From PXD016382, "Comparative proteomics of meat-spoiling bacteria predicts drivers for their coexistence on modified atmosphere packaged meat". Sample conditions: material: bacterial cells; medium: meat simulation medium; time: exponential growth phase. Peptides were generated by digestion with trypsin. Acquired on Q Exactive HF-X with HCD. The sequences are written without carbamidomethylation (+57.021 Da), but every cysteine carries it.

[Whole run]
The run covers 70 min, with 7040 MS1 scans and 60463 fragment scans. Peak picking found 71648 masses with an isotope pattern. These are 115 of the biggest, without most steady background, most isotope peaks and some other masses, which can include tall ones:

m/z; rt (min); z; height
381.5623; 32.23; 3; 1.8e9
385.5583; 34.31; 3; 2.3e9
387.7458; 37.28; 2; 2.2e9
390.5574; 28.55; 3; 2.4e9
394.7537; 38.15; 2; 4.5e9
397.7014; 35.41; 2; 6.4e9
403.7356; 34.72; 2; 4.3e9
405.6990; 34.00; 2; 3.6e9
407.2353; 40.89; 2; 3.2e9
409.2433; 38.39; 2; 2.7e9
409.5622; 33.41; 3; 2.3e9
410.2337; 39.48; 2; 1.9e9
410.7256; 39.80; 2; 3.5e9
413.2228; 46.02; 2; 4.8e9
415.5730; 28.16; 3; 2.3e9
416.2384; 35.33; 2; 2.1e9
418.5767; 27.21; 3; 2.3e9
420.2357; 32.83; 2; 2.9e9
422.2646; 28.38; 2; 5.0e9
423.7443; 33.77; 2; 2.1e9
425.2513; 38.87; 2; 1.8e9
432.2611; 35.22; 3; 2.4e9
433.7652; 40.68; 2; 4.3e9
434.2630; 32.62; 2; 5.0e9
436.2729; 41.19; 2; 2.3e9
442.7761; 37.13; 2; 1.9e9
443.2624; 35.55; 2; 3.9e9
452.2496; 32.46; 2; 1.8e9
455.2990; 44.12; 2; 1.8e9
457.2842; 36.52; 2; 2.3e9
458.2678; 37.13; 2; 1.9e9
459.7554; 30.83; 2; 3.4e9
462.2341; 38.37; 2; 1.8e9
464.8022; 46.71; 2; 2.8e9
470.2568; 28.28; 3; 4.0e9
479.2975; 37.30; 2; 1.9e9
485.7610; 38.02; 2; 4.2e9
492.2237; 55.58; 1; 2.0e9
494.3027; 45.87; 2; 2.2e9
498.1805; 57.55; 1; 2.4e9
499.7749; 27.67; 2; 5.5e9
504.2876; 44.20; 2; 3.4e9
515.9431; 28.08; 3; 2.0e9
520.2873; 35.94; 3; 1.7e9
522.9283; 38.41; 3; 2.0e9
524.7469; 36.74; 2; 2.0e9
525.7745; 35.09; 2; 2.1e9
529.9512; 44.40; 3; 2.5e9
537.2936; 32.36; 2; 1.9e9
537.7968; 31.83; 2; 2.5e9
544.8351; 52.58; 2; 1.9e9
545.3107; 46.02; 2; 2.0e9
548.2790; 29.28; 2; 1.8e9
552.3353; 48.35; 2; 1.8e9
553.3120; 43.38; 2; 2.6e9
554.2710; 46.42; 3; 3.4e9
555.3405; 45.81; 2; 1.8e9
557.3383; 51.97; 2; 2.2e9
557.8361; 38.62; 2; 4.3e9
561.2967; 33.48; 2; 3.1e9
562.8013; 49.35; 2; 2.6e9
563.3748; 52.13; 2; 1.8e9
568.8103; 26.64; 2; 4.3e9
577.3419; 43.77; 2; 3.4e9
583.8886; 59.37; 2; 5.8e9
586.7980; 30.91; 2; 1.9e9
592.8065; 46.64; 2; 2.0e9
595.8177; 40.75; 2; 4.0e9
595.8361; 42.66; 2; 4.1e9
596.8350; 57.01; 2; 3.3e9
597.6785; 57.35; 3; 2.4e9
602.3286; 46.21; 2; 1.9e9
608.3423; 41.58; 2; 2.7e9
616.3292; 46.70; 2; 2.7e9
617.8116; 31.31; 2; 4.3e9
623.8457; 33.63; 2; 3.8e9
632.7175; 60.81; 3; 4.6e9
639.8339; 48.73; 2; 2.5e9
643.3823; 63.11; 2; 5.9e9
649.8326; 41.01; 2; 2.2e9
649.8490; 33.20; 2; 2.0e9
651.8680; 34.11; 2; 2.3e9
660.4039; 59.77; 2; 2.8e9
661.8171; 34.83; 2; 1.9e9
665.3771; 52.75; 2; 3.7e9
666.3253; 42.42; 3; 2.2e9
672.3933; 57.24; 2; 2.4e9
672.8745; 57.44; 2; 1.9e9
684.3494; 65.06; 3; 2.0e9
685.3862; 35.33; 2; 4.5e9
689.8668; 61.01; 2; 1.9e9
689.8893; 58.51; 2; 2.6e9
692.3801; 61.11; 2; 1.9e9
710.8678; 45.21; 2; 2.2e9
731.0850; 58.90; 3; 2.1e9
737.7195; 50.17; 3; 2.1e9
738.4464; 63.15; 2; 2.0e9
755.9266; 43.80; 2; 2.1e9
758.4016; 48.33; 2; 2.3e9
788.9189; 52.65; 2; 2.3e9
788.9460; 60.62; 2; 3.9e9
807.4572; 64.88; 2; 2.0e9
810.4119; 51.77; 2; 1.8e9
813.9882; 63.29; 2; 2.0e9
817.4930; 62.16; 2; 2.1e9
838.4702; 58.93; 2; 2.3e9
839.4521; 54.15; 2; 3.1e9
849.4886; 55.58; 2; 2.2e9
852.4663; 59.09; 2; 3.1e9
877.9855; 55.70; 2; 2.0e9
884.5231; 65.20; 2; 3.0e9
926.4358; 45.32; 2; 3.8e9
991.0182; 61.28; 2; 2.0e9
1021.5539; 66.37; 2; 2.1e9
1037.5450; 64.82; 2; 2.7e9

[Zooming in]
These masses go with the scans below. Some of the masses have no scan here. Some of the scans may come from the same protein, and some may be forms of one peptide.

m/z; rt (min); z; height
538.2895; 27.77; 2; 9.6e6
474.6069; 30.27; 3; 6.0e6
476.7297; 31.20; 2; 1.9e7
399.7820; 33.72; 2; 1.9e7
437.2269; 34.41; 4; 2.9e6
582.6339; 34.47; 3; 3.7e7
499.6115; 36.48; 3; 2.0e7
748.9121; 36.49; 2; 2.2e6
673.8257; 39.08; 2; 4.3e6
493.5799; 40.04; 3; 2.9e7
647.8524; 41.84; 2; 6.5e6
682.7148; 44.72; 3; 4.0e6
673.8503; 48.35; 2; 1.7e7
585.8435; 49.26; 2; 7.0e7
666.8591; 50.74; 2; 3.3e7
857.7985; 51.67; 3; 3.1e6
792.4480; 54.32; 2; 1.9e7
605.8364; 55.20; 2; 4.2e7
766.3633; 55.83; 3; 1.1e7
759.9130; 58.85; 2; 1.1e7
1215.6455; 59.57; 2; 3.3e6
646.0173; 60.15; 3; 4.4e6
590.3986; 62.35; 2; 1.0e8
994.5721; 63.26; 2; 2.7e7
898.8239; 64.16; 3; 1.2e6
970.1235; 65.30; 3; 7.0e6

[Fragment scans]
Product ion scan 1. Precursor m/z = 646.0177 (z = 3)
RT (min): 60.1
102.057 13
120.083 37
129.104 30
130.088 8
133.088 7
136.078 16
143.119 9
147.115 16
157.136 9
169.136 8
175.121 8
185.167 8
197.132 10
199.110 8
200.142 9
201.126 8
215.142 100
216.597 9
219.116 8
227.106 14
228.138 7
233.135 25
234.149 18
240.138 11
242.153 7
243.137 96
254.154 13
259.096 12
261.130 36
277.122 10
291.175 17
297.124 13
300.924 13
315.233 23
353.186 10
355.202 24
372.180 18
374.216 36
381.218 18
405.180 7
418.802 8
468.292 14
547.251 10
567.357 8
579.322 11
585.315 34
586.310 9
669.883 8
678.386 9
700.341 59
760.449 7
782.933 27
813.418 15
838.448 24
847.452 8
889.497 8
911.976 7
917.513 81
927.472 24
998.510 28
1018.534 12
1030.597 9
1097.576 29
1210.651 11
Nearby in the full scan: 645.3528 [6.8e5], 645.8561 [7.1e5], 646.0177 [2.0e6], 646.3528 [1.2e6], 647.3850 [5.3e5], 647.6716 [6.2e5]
Fragment annotation: 147.115 -> y1, 234.149 -> y2, 381.218 -> y3, 585.315 -> y5, 700.341 -> y6, 813.418 -> y7, 927.472 -> y8, 998.510 -> y9, 1097.576 -> y10, 1210.651 -> y11, 669.883 -> y12 2+, 782.933 -> y14 2+, 847.452 -> y15 2+, 911.976 -> y16 2+, 243.137 -> b2, 372.180 -> b3, 129.104 -> y1-H2O, 130.088 -> y1-NH3, 838.448 -> y15-H2O 2+, 215.142 -> a2, 199.110 -> internal EP-CO, 200.142 -> internal NI-CO, 227.106 -> internal EP, 228.138 -> internal NI, 259.096 -> internal EE, 355.202 -> internal PEK, 567.357 -> internal PEKIV, 102.057 -> immonium E, 120.083 -> immonium F
Best hit: LEEPEKIVANIDGFFSK (very high, 99%)
From: Coenzyme A biosynthesis bifunctional protein CoaBC (coaBC, A0A2X0R907)

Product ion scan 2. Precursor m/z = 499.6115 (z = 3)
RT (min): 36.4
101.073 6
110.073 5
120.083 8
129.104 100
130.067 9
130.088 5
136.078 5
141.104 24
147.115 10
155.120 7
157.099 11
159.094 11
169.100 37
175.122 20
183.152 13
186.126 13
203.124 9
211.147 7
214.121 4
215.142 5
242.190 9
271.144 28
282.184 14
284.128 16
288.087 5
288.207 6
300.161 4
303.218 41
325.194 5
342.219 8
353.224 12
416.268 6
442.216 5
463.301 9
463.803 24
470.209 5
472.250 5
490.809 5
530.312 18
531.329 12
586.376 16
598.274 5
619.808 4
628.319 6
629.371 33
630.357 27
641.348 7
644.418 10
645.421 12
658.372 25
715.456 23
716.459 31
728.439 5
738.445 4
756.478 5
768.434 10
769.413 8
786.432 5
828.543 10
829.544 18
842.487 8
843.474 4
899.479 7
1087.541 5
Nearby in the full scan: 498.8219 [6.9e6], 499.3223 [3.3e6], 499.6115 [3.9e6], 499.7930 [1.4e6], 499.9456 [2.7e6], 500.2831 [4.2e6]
Fragment annotation: 175.122 -> y1, 288.207 -> y2, 416.268 -> y3, 530.312 -> y4, 658.372 -> y5, 786.432 -> y6, 1087.541 -> y8, 628.319 -> y10 2+, 242.190 -> b2, 641.348 -> y5-NH3, 769.413 -> y6-NH3, 619.808 -> y10-NH3 2+, 101.073 -> immonium Q, 159.094 -> immonium W
Best hit: IKPADWQQNQLR (high, 90%)
From: Putative SNF2 family N-terminal domain protein (BTBSAS_190028, A0A2X0QGL6)
Looks chimeric with: GVNVPNASIK (2+, m/z 499.79): 147.115 -> y1, 157.099 -> b2, 271.144 -> b3, 629.371 -> y6, 728.439 -> y7, 842.487 -> y8

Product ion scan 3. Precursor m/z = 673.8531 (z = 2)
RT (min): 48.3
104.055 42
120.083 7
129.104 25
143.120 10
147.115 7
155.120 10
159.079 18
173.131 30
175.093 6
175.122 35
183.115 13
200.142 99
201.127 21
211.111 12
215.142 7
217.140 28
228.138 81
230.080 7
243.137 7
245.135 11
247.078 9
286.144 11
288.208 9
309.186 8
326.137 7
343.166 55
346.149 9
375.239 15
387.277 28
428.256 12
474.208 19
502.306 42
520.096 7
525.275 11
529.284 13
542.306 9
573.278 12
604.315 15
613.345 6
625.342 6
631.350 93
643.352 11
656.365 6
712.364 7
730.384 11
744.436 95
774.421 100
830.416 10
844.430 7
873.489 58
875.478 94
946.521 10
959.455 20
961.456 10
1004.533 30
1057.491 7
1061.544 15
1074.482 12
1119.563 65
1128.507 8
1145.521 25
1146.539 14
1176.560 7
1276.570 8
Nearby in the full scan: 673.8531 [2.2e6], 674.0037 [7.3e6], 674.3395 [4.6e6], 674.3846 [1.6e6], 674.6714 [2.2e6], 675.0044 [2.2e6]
Fragment annotation: 175.122 -> y1, 375.239 -> y3, 604.315 -> y5, 774.421 -> y7, 873.489 -> y8, 1004.533 -> y9, 1119.563 -> y10, 228.138 -> b2, 343.166 -> b3, 474.208 -> b4, 573.278 -> b5, 211.111 -> b2-NH3, 326.137 -> b3-NH3, 200.142 -> a2, 173.131 -> internal IS-CO, 183.115 -> internal IS-H2O, 201.127 -> internal IS, 230.080 -> internal ND, 247.078 -> internal DM, 346.149 -> internal DMV, 104.055 -> immonium M
Best hit: NLDMVVANDISR (very high, 99%)
From: Coenzyme A biosynthesis bifunctional protein CoaBC (coaBC, A0A2X0R907)

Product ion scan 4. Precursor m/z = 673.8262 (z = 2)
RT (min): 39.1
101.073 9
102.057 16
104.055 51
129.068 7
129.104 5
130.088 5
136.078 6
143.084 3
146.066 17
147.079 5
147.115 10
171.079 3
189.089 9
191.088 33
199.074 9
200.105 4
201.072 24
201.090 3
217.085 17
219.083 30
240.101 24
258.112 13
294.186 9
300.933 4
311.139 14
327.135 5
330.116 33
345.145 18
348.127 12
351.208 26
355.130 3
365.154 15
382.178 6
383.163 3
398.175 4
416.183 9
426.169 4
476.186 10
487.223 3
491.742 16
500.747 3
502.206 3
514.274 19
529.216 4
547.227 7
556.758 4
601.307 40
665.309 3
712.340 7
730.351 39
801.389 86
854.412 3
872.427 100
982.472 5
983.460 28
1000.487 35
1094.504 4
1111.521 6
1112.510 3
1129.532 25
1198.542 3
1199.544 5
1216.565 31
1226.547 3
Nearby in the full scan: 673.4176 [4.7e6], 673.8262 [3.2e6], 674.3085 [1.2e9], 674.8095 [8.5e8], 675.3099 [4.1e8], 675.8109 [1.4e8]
Fragment annotation: no assignments
Best hit: unidentified

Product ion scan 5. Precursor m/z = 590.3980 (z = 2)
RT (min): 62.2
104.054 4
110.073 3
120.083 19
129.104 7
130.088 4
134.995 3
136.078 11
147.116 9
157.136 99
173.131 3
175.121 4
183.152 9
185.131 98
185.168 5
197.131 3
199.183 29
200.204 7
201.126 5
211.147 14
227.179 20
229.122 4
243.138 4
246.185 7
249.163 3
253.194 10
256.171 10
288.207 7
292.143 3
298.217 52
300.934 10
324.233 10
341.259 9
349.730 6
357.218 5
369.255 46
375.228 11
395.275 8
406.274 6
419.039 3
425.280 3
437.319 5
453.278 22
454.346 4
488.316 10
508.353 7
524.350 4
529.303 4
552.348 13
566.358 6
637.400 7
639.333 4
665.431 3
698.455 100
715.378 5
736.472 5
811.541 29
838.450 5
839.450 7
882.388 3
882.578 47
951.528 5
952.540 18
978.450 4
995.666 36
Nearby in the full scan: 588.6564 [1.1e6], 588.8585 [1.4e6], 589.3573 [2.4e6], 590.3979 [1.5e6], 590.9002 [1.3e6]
Fragment annotation: 147.116 -> y1, 246.185 -> y2, 375.228 -> y3, 488.316 -> y4, 698.455 -> y6, 349.730 -> y6 2+, 811.541 -> y7, 406.274 -> y7 2+, 882.578 -> y8, 995.666 -> y9, 185.131 -> b2, 298.217 -> b3, 369.255 -> b4, 129.104 -> y1-H2O, 130.088 -> y1-NH3, 357.218 -> y3-H2O, 157.136 -> a2, 341.259 -> a4, 183.152 -> internal LP-CO, 199.183 -> internal II-CO, 201.126 -> internal EV-CO, 211.147 -> internal LP, 227.179 -> internal II, 229.122 -> internal EV, 243.138 -> internal IE, 324.233 -> internal LPL, 437.319 -> internal LPLI, 453.278 -> internal PLIE, 552.348 -> internal PLIEV
Best hit: AIIALPLIEVK (very high, 99%)
From: Coenzyme A biosynthesis bifunctional protein CoaBC (coaBC, A0A2X0R907)

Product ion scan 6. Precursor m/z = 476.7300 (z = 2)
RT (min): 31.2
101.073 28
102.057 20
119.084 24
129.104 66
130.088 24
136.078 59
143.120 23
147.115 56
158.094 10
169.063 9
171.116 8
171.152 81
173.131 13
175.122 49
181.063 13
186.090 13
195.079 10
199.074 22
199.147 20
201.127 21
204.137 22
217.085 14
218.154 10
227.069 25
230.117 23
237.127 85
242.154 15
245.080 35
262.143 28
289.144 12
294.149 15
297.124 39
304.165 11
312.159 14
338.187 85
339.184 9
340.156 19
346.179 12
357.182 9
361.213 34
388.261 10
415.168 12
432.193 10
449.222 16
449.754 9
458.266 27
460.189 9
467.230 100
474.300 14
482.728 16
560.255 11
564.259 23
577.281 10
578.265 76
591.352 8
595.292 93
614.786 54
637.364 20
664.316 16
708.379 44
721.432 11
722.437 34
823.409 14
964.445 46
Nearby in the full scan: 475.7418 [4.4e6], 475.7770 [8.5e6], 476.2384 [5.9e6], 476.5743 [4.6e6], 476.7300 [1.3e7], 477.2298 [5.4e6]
Fragment annotation: 175.122 -> y1, 338.187 -> y2, 467.230 -> y3, 595.292 -> y4, 708.379 -> y5, 823.409 -> y6, 245.080 -> b2, 158.094 -> y1-NH3, 449.222 -> y3-H2O, 577.281 -> y4-H2O, 578.265 -> y4-NH3, 289.144 -> y4-H2O 2+, 346.179 -> y5-NH3 2+, 227.069 -> b2-H2O, 340.156 -> b3-H2O, 102.057 -> a1, 217.085 -> a2, 357.182 -> internal DLQ, 101.073 -> immonium Q, 136.078 -> immonium Y
Best hit: EDLQEYR (very high, 99%)
From: Putative SNF2 family N-terminal domain protein (BTBSAS_190028, A0A2X0QGL6)

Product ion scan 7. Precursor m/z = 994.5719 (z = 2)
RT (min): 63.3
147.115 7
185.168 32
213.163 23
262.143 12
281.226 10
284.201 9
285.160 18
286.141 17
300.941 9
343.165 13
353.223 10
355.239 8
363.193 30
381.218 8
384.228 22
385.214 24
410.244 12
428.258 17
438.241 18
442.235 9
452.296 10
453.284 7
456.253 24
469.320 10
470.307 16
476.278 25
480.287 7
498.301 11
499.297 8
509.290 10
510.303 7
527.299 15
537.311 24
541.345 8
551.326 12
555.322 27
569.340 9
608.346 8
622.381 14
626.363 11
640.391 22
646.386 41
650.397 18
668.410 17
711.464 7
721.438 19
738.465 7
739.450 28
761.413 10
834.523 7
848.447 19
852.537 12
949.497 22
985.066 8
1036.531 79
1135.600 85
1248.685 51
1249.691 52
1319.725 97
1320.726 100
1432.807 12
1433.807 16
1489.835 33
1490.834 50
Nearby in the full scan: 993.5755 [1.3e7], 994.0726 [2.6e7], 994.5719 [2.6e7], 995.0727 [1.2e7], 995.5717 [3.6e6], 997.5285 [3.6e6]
Fragment annotation: no assignments
Best hit: no peptide assigned

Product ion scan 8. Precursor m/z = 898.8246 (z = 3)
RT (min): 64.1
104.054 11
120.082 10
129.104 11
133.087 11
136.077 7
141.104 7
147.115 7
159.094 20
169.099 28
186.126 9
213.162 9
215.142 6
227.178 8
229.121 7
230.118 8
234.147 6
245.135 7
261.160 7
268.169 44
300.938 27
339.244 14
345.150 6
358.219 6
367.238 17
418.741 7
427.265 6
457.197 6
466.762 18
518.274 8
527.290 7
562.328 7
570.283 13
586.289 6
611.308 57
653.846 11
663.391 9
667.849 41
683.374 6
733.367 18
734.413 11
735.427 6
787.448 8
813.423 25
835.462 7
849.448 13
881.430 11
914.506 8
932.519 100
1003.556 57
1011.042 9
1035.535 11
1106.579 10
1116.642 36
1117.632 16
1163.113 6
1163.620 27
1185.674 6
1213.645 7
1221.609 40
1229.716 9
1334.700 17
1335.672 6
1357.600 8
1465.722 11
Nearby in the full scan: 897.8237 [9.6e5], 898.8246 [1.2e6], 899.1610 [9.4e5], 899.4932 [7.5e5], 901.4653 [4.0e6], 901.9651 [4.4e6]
Fragment annotation: 147.115 -> y1, 234.147 -> y2, 562.328 -> y5, 734.413 -> y7, 835.462 -> y8, 932.519 -> y9, 466.762 -> y9 2+, 1003.556 -> y10, 1116.642 -> y11, 1229.716 -> y12, 663.391 -> b6, 849.448 -> b8, 1035.535 -> b9, 518.274 -> b9 2+, 1106.579 -> b10, 1221.609 -> b11, 611.308 -> b11 2+, 1334.700 -> b12, 667.849 -> b12 2+, 1465.722 -> b13, 733.367 -> b13 2+, 129.104 -> y1-H2O, 914.506 -> y9-H2O, 141.104 -> internal AP-CO, 169.099 -> internal AP, 215.142 -> internal TI, 227.178 -> internal II, 229.121 -> internal EV, 245.135 -> internal LM, 358.219 -> internal LMI, 586.289 -> internal PTTANT, 104.054 -> immonium M, 159.094 -> immonium W
Best hit: IAHIEVADWADLMIIAPTTANTISK (very high, 99%)
From: Coenzyme A biosynthesis bifunctional protein CoaBC (coaBC, A0A2X0R907)

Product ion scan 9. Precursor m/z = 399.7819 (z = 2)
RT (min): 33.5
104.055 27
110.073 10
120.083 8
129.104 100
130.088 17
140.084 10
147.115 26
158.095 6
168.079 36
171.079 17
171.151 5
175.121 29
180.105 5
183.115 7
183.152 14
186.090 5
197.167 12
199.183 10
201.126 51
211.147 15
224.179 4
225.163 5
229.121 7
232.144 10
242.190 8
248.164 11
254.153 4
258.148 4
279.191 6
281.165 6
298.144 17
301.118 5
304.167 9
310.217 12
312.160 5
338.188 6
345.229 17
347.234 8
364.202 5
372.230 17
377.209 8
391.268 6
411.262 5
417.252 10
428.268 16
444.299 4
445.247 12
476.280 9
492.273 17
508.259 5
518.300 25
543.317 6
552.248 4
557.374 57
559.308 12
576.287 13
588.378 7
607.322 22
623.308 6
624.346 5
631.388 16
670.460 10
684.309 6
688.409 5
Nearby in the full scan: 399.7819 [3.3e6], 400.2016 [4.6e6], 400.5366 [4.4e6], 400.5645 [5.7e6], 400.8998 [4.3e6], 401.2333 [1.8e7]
Fragment annotation: 147.115 -> y1, 248.164 -> y2, 347.234 -> y3, 557.374 -> y5, 279.191 -> y5 2+, 670.460 -> y6, 242.190 -> b2, 129.104 -> y1-H2O, 130.088 -> y1-NH3, 224.179 -> b2-H2O, 225.163 -> b2-NH3, 391.268 -> precursor-NH3 2+
Best hit: KLPLVTK (moderate, 75%)
From: Coenzyme A biosynthesis bifunctional protein CoaBC (coaBC, A0A2X0R907), if the peptide is right
Looks chimeric with: KTSGAMMM(ox)LGR (3+, m/z 400.20): 175.121 -> y1, 232.144 -> y2, 345.229 -> y3, 445.247 -> b5, 576.287 -> b6, 623.308 -> y5

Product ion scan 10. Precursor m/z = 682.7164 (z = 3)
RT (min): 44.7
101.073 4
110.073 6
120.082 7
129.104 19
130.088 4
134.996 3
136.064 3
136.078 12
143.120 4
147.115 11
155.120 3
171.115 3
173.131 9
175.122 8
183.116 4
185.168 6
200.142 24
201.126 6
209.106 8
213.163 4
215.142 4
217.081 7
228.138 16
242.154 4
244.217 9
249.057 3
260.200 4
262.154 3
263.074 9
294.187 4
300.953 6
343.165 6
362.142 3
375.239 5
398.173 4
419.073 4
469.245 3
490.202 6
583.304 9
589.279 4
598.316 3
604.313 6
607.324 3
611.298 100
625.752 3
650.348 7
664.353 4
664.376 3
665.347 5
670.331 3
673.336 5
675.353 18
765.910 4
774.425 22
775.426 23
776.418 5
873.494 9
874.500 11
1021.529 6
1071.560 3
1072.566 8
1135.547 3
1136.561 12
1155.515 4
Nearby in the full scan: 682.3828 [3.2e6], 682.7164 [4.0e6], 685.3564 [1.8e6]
Fragment annotation: 175.122 -> y1, 262.154 -> y2, 375.239 -> y3, 604.313 -> y5, 675.353 -> y6, 774.425 -> y7, 873.494 -> y8, 1135.547 -> y10, 1071.560 -> y10-CH4SO, 673.336 -> y12-NH3 2+, 775.426 -> y7 isotope, 874.500 -> y8 isotope, 1072.566 -> y10-CH4SO isotope
Best hit: LKLEAKNLDM(ox)VVANDISR selected as M+1 (high, 85%)
From: Coenzyme A biosynthesis bifunctional protein CoaBC (coaBC, A0A2X0R907)

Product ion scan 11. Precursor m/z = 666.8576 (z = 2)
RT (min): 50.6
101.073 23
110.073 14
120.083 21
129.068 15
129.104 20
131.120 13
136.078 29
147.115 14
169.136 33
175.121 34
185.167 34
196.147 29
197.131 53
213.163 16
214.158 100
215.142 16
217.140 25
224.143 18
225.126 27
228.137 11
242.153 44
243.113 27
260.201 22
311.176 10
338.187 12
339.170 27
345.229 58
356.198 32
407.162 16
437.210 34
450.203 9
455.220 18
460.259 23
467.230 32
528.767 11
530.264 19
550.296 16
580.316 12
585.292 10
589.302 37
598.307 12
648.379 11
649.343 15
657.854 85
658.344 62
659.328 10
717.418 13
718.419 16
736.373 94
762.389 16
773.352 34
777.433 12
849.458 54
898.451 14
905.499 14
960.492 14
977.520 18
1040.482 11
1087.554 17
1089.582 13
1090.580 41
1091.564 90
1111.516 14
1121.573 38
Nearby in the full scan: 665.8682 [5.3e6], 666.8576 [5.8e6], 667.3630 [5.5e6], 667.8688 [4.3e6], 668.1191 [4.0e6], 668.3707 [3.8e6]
Fragment annotation: 175.121 -> y1, 345.229 -> y3, 460.259 -> y4, 589.302 -> y5, 736.373 -> y6, 849.458 -> y7, 977.520 -> y8, 1091.564 -> y9, 242.153 -> b2, 356.198 -> b3, 960.492 -> y8-NH3, 224.143 -> b2-H2O, 225.126 -> b2-NH3, 338.187 -> b3-H2O, 339.170 -> b3-NH3, 467.230 -> b4-NH3, 580.316 -> b5-NH3, 101.073 -> a1, 214.158 -> a2, 657.854 -> precursor-H2O 2+, 658.344 -> precursor-NH3 2+, 228.137 -> internal IN, 243.113 -> internal NQ, 120.083 -> immonium F
Best hit: QINQLFEDGIR (very high, 99%)
From: Coenzyme A biosynthesis bifunctional protein CoaBC (coaBC, A0A2X0R907)

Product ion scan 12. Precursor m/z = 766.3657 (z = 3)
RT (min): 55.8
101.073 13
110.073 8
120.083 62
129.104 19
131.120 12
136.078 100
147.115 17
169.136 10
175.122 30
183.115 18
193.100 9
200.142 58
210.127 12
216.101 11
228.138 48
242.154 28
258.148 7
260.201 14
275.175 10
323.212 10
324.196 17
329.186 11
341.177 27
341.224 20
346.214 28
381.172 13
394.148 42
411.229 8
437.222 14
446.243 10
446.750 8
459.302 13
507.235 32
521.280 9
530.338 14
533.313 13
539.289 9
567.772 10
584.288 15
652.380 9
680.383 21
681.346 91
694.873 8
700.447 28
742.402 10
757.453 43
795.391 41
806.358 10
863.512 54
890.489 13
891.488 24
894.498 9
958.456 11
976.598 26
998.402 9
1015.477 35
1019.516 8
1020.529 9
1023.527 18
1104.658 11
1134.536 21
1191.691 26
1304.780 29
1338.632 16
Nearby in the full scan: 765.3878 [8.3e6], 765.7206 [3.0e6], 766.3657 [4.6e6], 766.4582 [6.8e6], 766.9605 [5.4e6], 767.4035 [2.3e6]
Fragment annotation: 175.122 -> y1, 437.222 -> y3, 584.288 -> y4, 681.346 -> y5, 341.177 -> y5 2+, 795.391 -> y6, 958.456 -> y7, 1015.477 -> y8, 242.154 -> b2, 341.224 -> b3, 742.402 -> b6, 1019.516 -> b8, 1134.536 -> b9, 567.772 -> b9 2+, 1338.632 -> b11, 323.212 -> b3-H2O, 324.196 -> b3-NH3, 329.186 -> internal QVT, 507.235 -> internal PFFD, 101.073 -> immonium Q, 110.073 -> immonium H, 120.083 -> immonium F, 136.078 -> immonium Y
Best hit: LQVTHYYNDFGYNPFFDR selected as M+1 (high, 90%)
From: a variant or close relative of Putative SNF2 family N-terminal domain protein (BTBSAS_190028, A0A2X0QGL6)
Looks chimeric with: QVLSQIYGLAIAQK (2+, m/z 766.46): 147.115 -> y1, 228.138 -> b2, 275.175 -> y2, 346.214 -> y3, 459.302 -> y4, 530.338 -> y5, 700.447 -> y7, 863.512 -> y8, 976.598 -> y9, 1104.658 -> y10, 1191.691 -> y11, 1304.780 -> y12

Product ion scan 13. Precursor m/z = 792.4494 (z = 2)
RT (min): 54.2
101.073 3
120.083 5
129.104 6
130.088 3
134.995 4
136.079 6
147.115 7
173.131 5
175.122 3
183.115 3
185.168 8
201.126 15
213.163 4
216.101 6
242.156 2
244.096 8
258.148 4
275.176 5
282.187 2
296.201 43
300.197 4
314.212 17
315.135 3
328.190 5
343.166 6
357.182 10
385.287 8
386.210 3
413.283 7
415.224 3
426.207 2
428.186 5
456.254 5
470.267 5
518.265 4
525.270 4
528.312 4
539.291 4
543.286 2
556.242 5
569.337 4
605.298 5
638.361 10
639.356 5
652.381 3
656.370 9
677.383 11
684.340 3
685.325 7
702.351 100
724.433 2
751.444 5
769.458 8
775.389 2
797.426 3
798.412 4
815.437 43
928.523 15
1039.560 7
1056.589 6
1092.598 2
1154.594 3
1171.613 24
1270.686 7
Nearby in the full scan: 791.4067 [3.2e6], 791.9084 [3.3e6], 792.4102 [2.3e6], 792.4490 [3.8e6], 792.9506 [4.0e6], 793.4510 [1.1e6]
Fragment annotation: 147.115 -> y1, 275.176 -> y2, 518.265 -> y4, 605.298 -> y5, 702.351 -> y6, 815.437 -> y7, 928.523 -> y8, 1056.589 -> y9, 1171.613 -> y10, 1270.686 -> y11, 201.126 -> b2, 314.212 -> b3, 413.283 -> b4, 528.312 -> b5, 656.370 -> b6, 769.458 -> b7, 129.104 -> y1-H2O, 130.088 -> y1-NH3, 258.148 -> y2-NH3, 386.210 -> y3-H2O, 684.340 -> y6-H2O, 685.325 -> y6-NH3, 797.426 -> y7-H2O, 798.412 -> y7-NH3, 456.254 -> y8-NH3 2+, 1039.560 -> y9-NH3, 1154.594 -> y10-NH3, 183.115 -> b2-H2O, 296.201 -> b3-H2O, 638.361 -> b6-H2O, 751.444 -> b7-H2O, 173.131 -> a2, 385.287 -> a4, 185.168 -> internal LV-CO, 213.163 -> internal LV, 216.101 -> internal DQ-CO, 244.096 -> internal DQ, 282.187 -> internal SLV-H2O, 300.197 -> internal SLV, 328.190 -> internal LVD, 343.166 -> internal VDQ, 357.182 -> internal DQI, 415.224 -> internal SLVD, 428.186 -> internal PSNE, 470.267 -> internal DQIL, 556.242 -> internal PSNEQ, 101.073 -> immonium Q
Best hit: LSLVDQILPSNEQK (very high, 99%)
From: Putative SNF2 family N-terminal domain protein (BTBSAS_190028, A0A2X0QGL6)

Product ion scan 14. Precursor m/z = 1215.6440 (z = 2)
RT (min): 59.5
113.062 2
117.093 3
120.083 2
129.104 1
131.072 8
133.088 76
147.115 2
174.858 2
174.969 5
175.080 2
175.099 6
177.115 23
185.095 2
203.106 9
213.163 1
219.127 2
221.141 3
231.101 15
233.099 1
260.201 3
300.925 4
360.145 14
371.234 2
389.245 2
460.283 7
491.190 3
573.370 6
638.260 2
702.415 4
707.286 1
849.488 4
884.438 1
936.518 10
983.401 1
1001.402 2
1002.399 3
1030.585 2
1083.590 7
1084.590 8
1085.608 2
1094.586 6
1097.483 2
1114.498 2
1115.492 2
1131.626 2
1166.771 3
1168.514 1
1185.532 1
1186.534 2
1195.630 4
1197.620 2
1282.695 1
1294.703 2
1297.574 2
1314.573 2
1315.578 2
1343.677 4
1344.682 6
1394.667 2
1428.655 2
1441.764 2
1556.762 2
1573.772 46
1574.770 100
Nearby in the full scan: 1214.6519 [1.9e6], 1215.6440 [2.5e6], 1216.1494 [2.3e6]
Fragment annotation: 884.438 -> y7, 1094.586 -> y9, 1195.630 -> y10, 1294.703 -> y11, 1441.764 -> y12, 213.163 -> b2, 1030.585 -> y9-CH4SO, 1131.626 -> y10-CH4SO, 120.083 -> immonium F
Best hit: VIMTENATQFVTPLTFQVM(ox)SR selected as M+1 (low, 60%) or PDM(ox)LAALSLTKEQEQWLAEIK (very low, 5%)
From: Coenzyme A biosynthesis bifunctional protein CoaBC (coaBC, A0A2X0R907), if the peptide is right

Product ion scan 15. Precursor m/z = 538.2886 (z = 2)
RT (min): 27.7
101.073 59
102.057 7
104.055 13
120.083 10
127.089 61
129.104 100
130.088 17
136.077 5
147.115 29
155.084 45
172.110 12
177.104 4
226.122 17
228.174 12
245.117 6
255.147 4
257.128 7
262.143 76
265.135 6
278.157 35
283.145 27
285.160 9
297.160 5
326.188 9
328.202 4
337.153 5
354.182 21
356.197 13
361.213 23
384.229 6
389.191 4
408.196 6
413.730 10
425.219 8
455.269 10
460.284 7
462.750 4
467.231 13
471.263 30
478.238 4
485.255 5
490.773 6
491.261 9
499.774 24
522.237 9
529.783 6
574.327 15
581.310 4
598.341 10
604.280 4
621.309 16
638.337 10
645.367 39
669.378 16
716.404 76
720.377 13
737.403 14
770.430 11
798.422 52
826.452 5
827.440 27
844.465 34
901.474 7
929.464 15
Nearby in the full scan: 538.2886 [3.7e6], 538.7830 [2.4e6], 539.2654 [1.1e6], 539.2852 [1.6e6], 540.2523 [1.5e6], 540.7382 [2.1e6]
Fragment annotation: 147.115 -> y1, 278.157 -> y2, 478.238 -> y4, 485.255 -> b4, 598.341 -> b5, 669.378 -> b6, 798.422 -> b7, 929.464 -> b8, 129.104 -> y1-H2O, 130.088 -> y1-NH3, 389.191 -> y3-H2O, 581.310 -> b5-NH3, 326.188 -> b6-H2O 2+, 770.430 -> a7, 901.474 -> a8, 101.073 -> immonium Q, 102.057 -> immonium E, 104.055 -> immonium M
Best hit: RQEAIAEMK (very high, 99%)
From: Putative SNF2 family N-terminal domain protein (BTBSAS_190028, A0A2X0QGL6)

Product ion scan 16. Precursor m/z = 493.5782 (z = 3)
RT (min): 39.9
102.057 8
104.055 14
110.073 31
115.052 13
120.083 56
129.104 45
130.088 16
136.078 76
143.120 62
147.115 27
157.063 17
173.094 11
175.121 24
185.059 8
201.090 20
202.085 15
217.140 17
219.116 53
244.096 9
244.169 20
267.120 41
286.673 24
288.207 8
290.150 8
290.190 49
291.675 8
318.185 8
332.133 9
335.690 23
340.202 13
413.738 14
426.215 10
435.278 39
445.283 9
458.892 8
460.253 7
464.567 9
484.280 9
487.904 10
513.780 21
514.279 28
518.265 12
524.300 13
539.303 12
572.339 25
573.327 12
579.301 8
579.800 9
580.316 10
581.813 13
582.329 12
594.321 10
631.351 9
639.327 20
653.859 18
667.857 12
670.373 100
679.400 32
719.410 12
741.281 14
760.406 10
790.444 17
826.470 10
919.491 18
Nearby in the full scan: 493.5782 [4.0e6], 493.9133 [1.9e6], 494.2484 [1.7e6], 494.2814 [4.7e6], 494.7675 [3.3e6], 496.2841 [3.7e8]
Fragment annotation: 175.121 -> y1, 288.207 -> y2, 435.278 -> y3, 572.339 -> y4, 286.673 -> y4 2+, 719.410 -> y5, 790.444 -> y6, 919.491 -> y7, 460.253 -> y7 2+, 524.300 -> y8 2+, 581.813 -> y9 2+, 639.327 -> y10 2+, 464.567 -> y11 3+, 202.085 -> b2, 185.059 -> b2-NH3, 487.904 -> precursor-NH3 3+, 102.057 -> immonium E, 110.073 -> immonium H, 120.083 -> immonium F
Best hit: SNDDKEAFHFIR (very high, 99%)
From: Coenzyme A biosynthesis bifunctional protein CoaBC (coaBC, A0A2X0R907)

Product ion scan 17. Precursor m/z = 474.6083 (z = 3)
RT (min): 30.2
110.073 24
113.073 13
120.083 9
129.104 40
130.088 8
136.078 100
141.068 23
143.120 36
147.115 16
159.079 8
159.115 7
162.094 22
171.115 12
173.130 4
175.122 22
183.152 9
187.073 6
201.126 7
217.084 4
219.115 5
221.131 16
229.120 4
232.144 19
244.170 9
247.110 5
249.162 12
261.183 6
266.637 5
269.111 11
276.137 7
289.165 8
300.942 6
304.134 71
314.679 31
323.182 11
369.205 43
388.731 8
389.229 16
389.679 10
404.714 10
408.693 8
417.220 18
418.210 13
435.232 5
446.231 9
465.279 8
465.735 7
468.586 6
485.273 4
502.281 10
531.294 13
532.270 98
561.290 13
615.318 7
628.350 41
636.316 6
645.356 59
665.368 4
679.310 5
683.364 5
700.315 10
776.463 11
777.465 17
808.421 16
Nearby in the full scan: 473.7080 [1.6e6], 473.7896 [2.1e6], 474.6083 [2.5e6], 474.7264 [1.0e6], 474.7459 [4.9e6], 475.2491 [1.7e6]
Fragment annotation: 175.122 -> y1, 289.165 -> y2, 418.210 -> y3, 531.294 -> y4, 628.350 -> y5, 314.679 -> y5 2+, 388.731 -> b8-H2O 2+, 110.073 -> immonium H
Best hit: HKVALSGTPIENR (high, 90%)
From: Putative SNF2 family N-terminal domain protein (BTBSAS_190028, A0A2X0QGL6)

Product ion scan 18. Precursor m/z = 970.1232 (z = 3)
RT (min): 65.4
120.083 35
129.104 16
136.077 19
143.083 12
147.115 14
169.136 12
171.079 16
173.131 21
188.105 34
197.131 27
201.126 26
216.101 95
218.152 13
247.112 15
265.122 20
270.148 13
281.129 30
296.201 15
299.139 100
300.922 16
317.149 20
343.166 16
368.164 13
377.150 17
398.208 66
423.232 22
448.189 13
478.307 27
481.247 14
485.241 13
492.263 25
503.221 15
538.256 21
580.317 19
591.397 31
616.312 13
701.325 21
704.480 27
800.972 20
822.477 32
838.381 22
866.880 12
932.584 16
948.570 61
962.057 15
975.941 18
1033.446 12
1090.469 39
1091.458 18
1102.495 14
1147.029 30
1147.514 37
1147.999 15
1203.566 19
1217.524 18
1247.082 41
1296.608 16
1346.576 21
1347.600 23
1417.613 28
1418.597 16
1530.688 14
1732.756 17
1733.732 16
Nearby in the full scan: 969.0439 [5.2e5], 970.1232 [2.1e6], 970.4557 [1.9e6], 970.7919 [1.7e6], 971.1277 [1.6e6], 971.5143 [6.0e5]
Fragment annotation: 147.115 -> y1, 423.232 -> y3, 538.256 -> y4, 701.325 -> y5, 838.381 -> y6, 1102.495 -> y8, 1217.524 -> y9, 1346.576 -> y10, 1417.613 -> y11, 1530.688 -> y12, 1732.756 -> y14, 866.880 -> y14 2+, 975.941 -> y16 2+, 1033.446 -> y17 2+, 1090.469 -> y18 2+, 1147.029 -> y19 2+, 1203.566 -> y20 2+, 1247.082 -> y21 2+, 1296.608 -> y22 2+, 216.101 -> b2, 317.149 -> b3, 129.104 -> y1-H2O, 299.139 -> b3-H2O, 398.208 -> b4-H2O, 485.241 -> b5-H2O, 188.105 -> a2, 173.131 -> internal TV-CO, 201.126 -> internal TV, 247.112 -> internal TY-H2O, 265.122 -> internal TY, 343.166 -> internal IND, 377.150 -> internal NDF, 448.189 -> internal NDFA, 120.083 -> immonium F, 136.077 -> immonium Y
Best hit: NTTVSLINDFASDLAEDTYHYDFEK (very high, 99%)
From: Putative SNF2 family N-terminal domain protein (BTBSAS_190028, A0A2X0QGL6)

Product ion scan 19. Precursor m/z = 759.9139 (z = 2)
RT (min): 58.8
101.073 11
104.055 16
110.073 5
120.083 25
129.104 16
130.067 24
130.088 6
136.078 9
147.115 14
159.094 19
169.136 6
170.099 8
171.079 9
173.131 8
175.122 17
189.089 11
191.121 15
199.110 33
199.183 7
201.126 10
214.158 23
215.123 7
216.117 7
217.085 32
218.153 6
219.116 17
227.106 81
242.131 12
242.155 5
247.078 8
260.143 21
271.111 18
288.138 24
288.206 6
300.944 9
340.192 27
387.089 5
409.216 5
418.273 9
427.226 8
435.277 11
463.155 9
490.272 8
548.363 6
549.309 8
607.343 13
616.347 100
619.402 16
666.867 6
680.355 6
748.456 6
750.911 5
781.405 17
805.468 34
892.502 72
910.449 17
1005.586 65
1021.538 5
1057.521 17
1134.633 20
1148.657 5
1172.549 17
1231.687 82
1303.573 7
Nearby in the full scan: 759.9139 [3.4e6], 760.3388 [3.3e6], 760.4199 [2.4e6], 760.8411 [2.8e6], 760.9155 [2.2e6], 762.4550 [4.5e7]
Fragment annotation: 175.122 -> y1, 288.206 -> y2, 435.277 -> y3, 548.363 -> y4, 619.402 -> y5, 805.468 -> y7, 892.502 -> y8, 1005.586 -> y9, 1134.633 -> y10, 1231.687 -> y11, 616.347 -> y11 2+, 666.867 -> y12 2+, 288.138 -> b2, 607.343 -> y11-H2O 2+, 260.143 -> a2, 750.911 -> precursor-H2O 2+, 173.131 -> internal LS-CO, 199.110 -> internal TP, 201.126 -> internal LS, 227.106 -> internal PE, 340.192 -> internal PEL, 427.226 -> internal PELS, 120.083 -> immonium F, 159.094 -> immonium W
Best hit: WTPELSGEALFIR (very high, 99%)
From: Putative SNF2 family N-terminal domain protein (BTBSAS_190028, A0A2X0QGL6)
Looks chimeric with: TDMDFETMMSLAK (2+, m/z 760.34): 147.115 -> y1, 217.085 -> b2, 218.153 -> y2, 418.273 -> y4, 463.155 -> b4, 680.355 -> y6, 781.405 -> y7, 910.449 -> y8, 1057.521 -> y9, 1172.549 -> y10

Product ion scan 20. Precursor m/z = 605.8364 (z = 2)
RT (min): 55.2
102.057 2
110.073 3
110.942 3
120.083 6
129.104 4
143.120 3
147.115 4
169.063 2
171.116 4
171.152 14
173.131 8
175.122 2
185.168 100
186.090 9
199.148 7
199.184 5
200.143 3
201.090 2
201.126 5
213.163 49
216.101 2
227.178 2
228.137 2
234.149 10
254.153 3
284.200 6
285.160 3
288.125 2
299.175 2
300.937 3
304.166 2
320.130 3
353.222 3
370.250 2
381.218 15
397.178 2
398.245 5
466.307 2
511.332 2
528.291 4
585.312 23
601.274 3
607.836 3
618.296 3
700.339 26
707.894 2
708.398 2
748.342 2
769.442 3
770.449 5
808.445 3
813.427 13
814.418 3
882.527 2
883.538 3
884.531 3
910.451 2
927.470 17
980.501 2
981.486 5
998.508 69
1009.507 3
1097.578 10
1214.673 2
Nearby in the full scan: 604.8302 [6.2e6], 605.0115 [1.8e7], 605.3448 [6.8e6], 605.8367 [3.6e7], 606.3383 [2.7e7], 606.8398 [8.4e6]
Against scan 1, this peptide measures about 725.37 Da lighter. Shared peaks include that scan's y2, y3, y5, y6, y7, y8, y9 and y10.
Fragment annotation: 147.115 -> y1, 234.149 -> y2, 381.218 -> y3, 528.291 -> y4, 585.312 -> y5, 700.339 -> y6, 813.427 -> y7, 927.470 -> y8, 998.508 -> y9, 1097.578 -> y10, 213.163 -> b2, 284.200 -> b3, 398.245 -> b4, 511.332 -> b5, 129.104 -> y1-H2O, 910.451 -> y8-NH3, 980.501 -> y9-H2O, 981.486 -> y9-NH3, 185.168 -> a2, 370.250 -> a4, 143.120 -> internal VA-CO, 171.116 -> internal VA, 186.090 -> internal AN, 200.143 -> internal NI-CO, 228.137 -> internal NI, 285.160 -> internal VAN, 299.175 -> internal ANI, 320.130 -> internal DGF, 120.083 -> immonium F
Best hit: IVANIDGFFSK (very high, 99%)
From: Coenzyme A biosynthesis bifunctional protein CoaBC (coaBC, A0A2X0R907)

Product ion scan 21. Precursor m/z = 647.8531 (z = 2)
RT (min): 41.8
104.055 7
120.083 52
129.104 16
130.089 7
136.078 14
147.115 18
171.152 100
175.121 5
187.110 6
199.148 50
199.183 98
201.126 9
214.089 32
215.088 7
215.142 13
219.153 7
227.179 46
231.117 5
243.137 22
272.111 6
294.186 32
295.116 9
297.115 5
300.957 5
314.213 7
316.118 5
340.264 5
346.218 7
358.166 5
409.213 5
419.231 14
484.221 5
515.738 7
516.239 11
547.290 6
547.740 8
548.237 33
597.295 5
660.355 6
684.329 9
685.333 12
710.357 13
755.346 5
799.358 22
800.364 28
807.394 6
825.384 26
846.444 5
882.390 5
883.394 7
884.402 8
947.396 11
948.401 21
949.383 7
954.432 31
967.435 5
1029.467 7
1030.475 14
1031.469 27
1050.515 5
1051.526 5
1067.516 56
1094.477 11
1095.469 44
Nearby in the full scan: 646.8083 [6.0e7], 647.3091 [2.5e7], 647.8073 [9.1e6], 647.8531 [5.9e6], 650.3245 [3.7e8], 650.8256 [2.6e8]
Fragment annotation: 147.115 -> y1, 419.231 -> y5, 547.290 -> y6, 710.357 -> y7, 825.384 -> y8, 954.432 -> y9, 1067.516 -> y10, 227.179 -> b2, 340.264 -> b3, 129.104 -> y1-H2O, 130.089 -> y1-NH3, 201.126 -> y2-NH3, 199.183 -> a2, 358.166 -> internal LED, 136.078 -> immonium Y
Best hit: LILEDYQGGSAK selected as M+1 (very high, 99%)
From: Putative SNF2 family N-terminal domain protein (BTBSAS_190028, A0A2X0QGL6)

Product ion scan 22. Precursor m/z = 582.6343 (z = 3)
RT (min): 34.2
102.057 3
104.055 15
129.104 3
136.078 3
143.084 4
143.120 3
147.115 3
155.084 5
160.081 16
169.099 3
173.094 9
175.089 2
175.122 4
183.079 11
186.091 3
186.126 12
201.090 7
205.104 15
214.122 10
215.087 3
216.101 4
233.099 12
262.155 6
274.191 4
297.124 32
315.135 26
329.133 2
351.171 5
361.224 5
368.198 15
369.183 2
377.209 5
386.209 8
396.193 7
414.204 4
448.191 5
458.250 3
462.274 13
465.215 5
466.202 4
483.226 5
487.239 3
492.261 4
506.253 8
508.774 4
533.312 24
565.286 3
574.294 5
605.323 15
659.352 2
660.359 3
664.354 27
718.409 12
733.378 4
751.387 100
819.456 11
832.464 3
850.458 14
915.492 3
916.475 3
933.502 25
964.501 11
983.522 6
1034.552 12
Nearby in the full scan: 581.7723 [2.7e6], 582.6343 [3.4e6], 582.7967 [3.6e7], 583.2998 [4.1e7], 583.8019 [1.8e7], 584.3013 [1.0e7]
Fragment annotation: 147.115 -> y1, 983.522 -> y8, 492.261 -> y8 2+, 143.084 -> b2, 214.122 -> b3, 129.104 -> y1-H2O, 186.126 -> a3, 136.078 -> immonium Y
Best hit: AAAVADYTPDAYRPHK (high, 90%)
From: Coenzyme A biosynthesis bifunctional protein CoaBC (coaBC, A0A2X0R907)
Looks chimeric with: MTNTLVETEK (2+, m/z 583.30): 233.099 -> b2, 377.209 -> y3, 448.191 -> b4, 506.253 -> y4, 605.323 -> y5, 718.409 -> y6, 819.456 -> y7, 933.502 -> y8, 1034.552 -> y9

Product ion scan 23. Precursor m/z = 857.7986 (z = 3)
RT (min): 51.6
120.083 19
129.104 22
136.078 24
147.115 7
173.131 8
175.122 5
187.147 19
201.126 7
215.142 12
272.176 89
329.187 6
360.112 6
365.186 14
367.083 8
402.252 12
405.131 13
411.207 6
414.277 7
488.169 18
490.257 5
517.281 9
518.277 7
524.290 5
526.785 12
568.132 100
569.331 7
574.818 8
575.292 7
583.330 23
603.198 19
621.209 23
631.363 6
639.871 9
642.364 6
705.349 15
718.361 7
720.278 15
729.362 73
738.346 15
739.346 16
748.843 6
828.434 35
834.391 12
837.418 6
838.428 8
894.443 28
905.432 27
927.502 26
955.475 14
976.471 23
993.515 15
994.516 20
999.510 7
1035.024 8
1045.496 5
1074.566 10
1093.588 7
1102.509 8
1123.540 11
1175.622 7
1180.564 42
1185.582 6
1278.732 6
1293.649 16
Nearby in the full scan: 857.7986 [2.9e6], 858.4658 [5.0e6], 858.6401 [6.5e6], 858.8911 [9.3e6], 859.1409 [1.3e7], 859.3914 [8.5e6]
Fragment annotation: 147.115 -> y1, 490.257 -> y4, 705.349 -> y6, 834.391 -> y7, 905.432 -> y8, 976.471 -> y9, 1123.540 -> y10, 1180.564 -> y11, 1293.649 -> y12, 215.142 -> b2, 642.364 -> b6, 526.785 -> b10 2+, 583.330 -> b11 2+, 1278.732 -> b12, 639.871 -> b12 2+, 129.104 -> y1-H2O, 518.277 -> b10-NH3 2+, 574.818 -> b11-NH3 2+, 187.147 -> a2, 411.207 -> internal PQGQ, 524.290 -> internal PQGQL, 120.083 -> immonium F
Best hit: TLGQNKPQGQLLIGFAAESQDVEK (very high, 99%)
From: Coenzyme A biosynthesis bifunctional protein CoaBC (coaBC, A0A2X0R907)
Looks chimeric with: GALKTESDNEGYETFVVPDDIGGR (3+, m/z 857.09): 175.122 -> y1, 402.252 -> y4, 517.281 -> y5, 729.362 -> y7, 828.434 -> y8, 927.502 -> y9, 1045.496 -> b10, 1074.566 -> y10, 1102.509 -> b11, 1175.622 -> y11

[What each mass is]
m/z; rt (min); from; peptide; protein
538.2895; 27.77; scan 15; RQEAIAEMK; Putative SNF2 family N-terminal domain protein (A0A2X0QGL6)
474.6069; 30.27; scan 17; HKVALSGTPIENR; Putative SNF2 family N-terminal domain protein (A0A2X0QGL6)
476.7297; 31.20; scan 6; EDLQEYR; Putative SNF2 family N-terminal domain protein (A0A2X0QGL6)
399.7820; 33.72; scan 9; KLPLVTK (uncertain); coaBC, if the peptide is right
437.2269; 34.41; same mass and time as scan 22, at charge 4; AAAVADYTPDAYRPHK; coaBC
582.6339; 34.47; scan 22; AAAVADYTPDAYRPHK; coaBC
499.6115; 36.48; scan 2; IKPADWQQNQLR; Putative SNF2 family N-terminal domain protein (A0A2X0QGL6)
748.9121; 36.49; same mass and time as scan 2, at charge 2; IKPADWQQNQLR; Putative SNF2 family N-terminal domain protein (A0A2X0QGL6)
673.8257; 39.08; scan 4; unknown; -
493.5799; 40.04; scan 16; SNDDKEAFHFIR; coaBC
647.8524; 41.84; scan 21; LILEDYQGGSAK selected as M+1; Putative SNF2 family N-terminal domain protein (A0A2X0QGL6)
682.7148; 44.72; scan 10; LKLEAKNLDM(ox)VVANDISR selected as M+1; coaBC
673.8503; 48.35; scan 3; NLDMVVANDISR; coaBC
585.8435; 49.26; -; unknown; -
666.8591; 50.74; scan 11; QINQLFEDGIR; coaBC
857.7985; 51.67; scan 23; TLGQNKPQGQLLIGFAAESQDVEK; coaBC
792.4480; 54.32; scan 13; LSLVDQILPSNEQK; Putative SNF2 family N-terminal domain protein (A0A2X0QGL6)
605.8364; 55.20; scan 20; IVANIDGFFSK; coaBC
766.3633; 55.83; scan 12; LQVTHYYNDFGYNPFFDR selected as M+1; a variant or close relative of Putative SNF2 family N-terminal domain protein (A0A2X0QGL6)
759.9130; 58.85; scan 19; WTPELSGEALFIR; Putative SNF2 family N-terminal domain protein (A0A2X0QGL6)
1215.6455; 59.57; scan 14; VIMTENATQFVTPLTFQVM(ox)SR selected as M+1 (uncertain); coaBC, if the peptide is right
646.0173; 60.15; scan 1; LEEPEKIVANIDGFFSK; coaBC
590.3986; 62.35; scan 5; AIIALPLIEVK; coaBC
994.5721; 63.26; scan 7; unknown; -
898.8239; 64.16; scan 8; IAHIEVADWADLMIIAPTTANTISK; coaBC
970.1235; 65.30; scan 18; NTTVSLINDFASDLAEDTYHYDFEK; Putative SNF2 family N-terminal domain protein (A0A2X0QGL6)

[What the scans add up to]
- Scans 1, 3, 5, 8, 10, 11, 16, 20, 22 and 23: 10 peptides of Coenzyme A biosynthesis bifunctional protein CoaBC (coaBC, A0A2X0R907). These scans cover residues 71-95, 135-145, 164-180, 272-287, 291-302, 309-332, 336-353 and 391-401 of its 401 residues. Scans 9 and 14 may belong here too.
- Scans 2, 6, 12, 13, 15, 17, 18, 19 and 21: 9 peptides of Putative SNF2 family N-terminal domain protein (BTBSAS_190028, A0A2X0QGL6) or of its close relatives.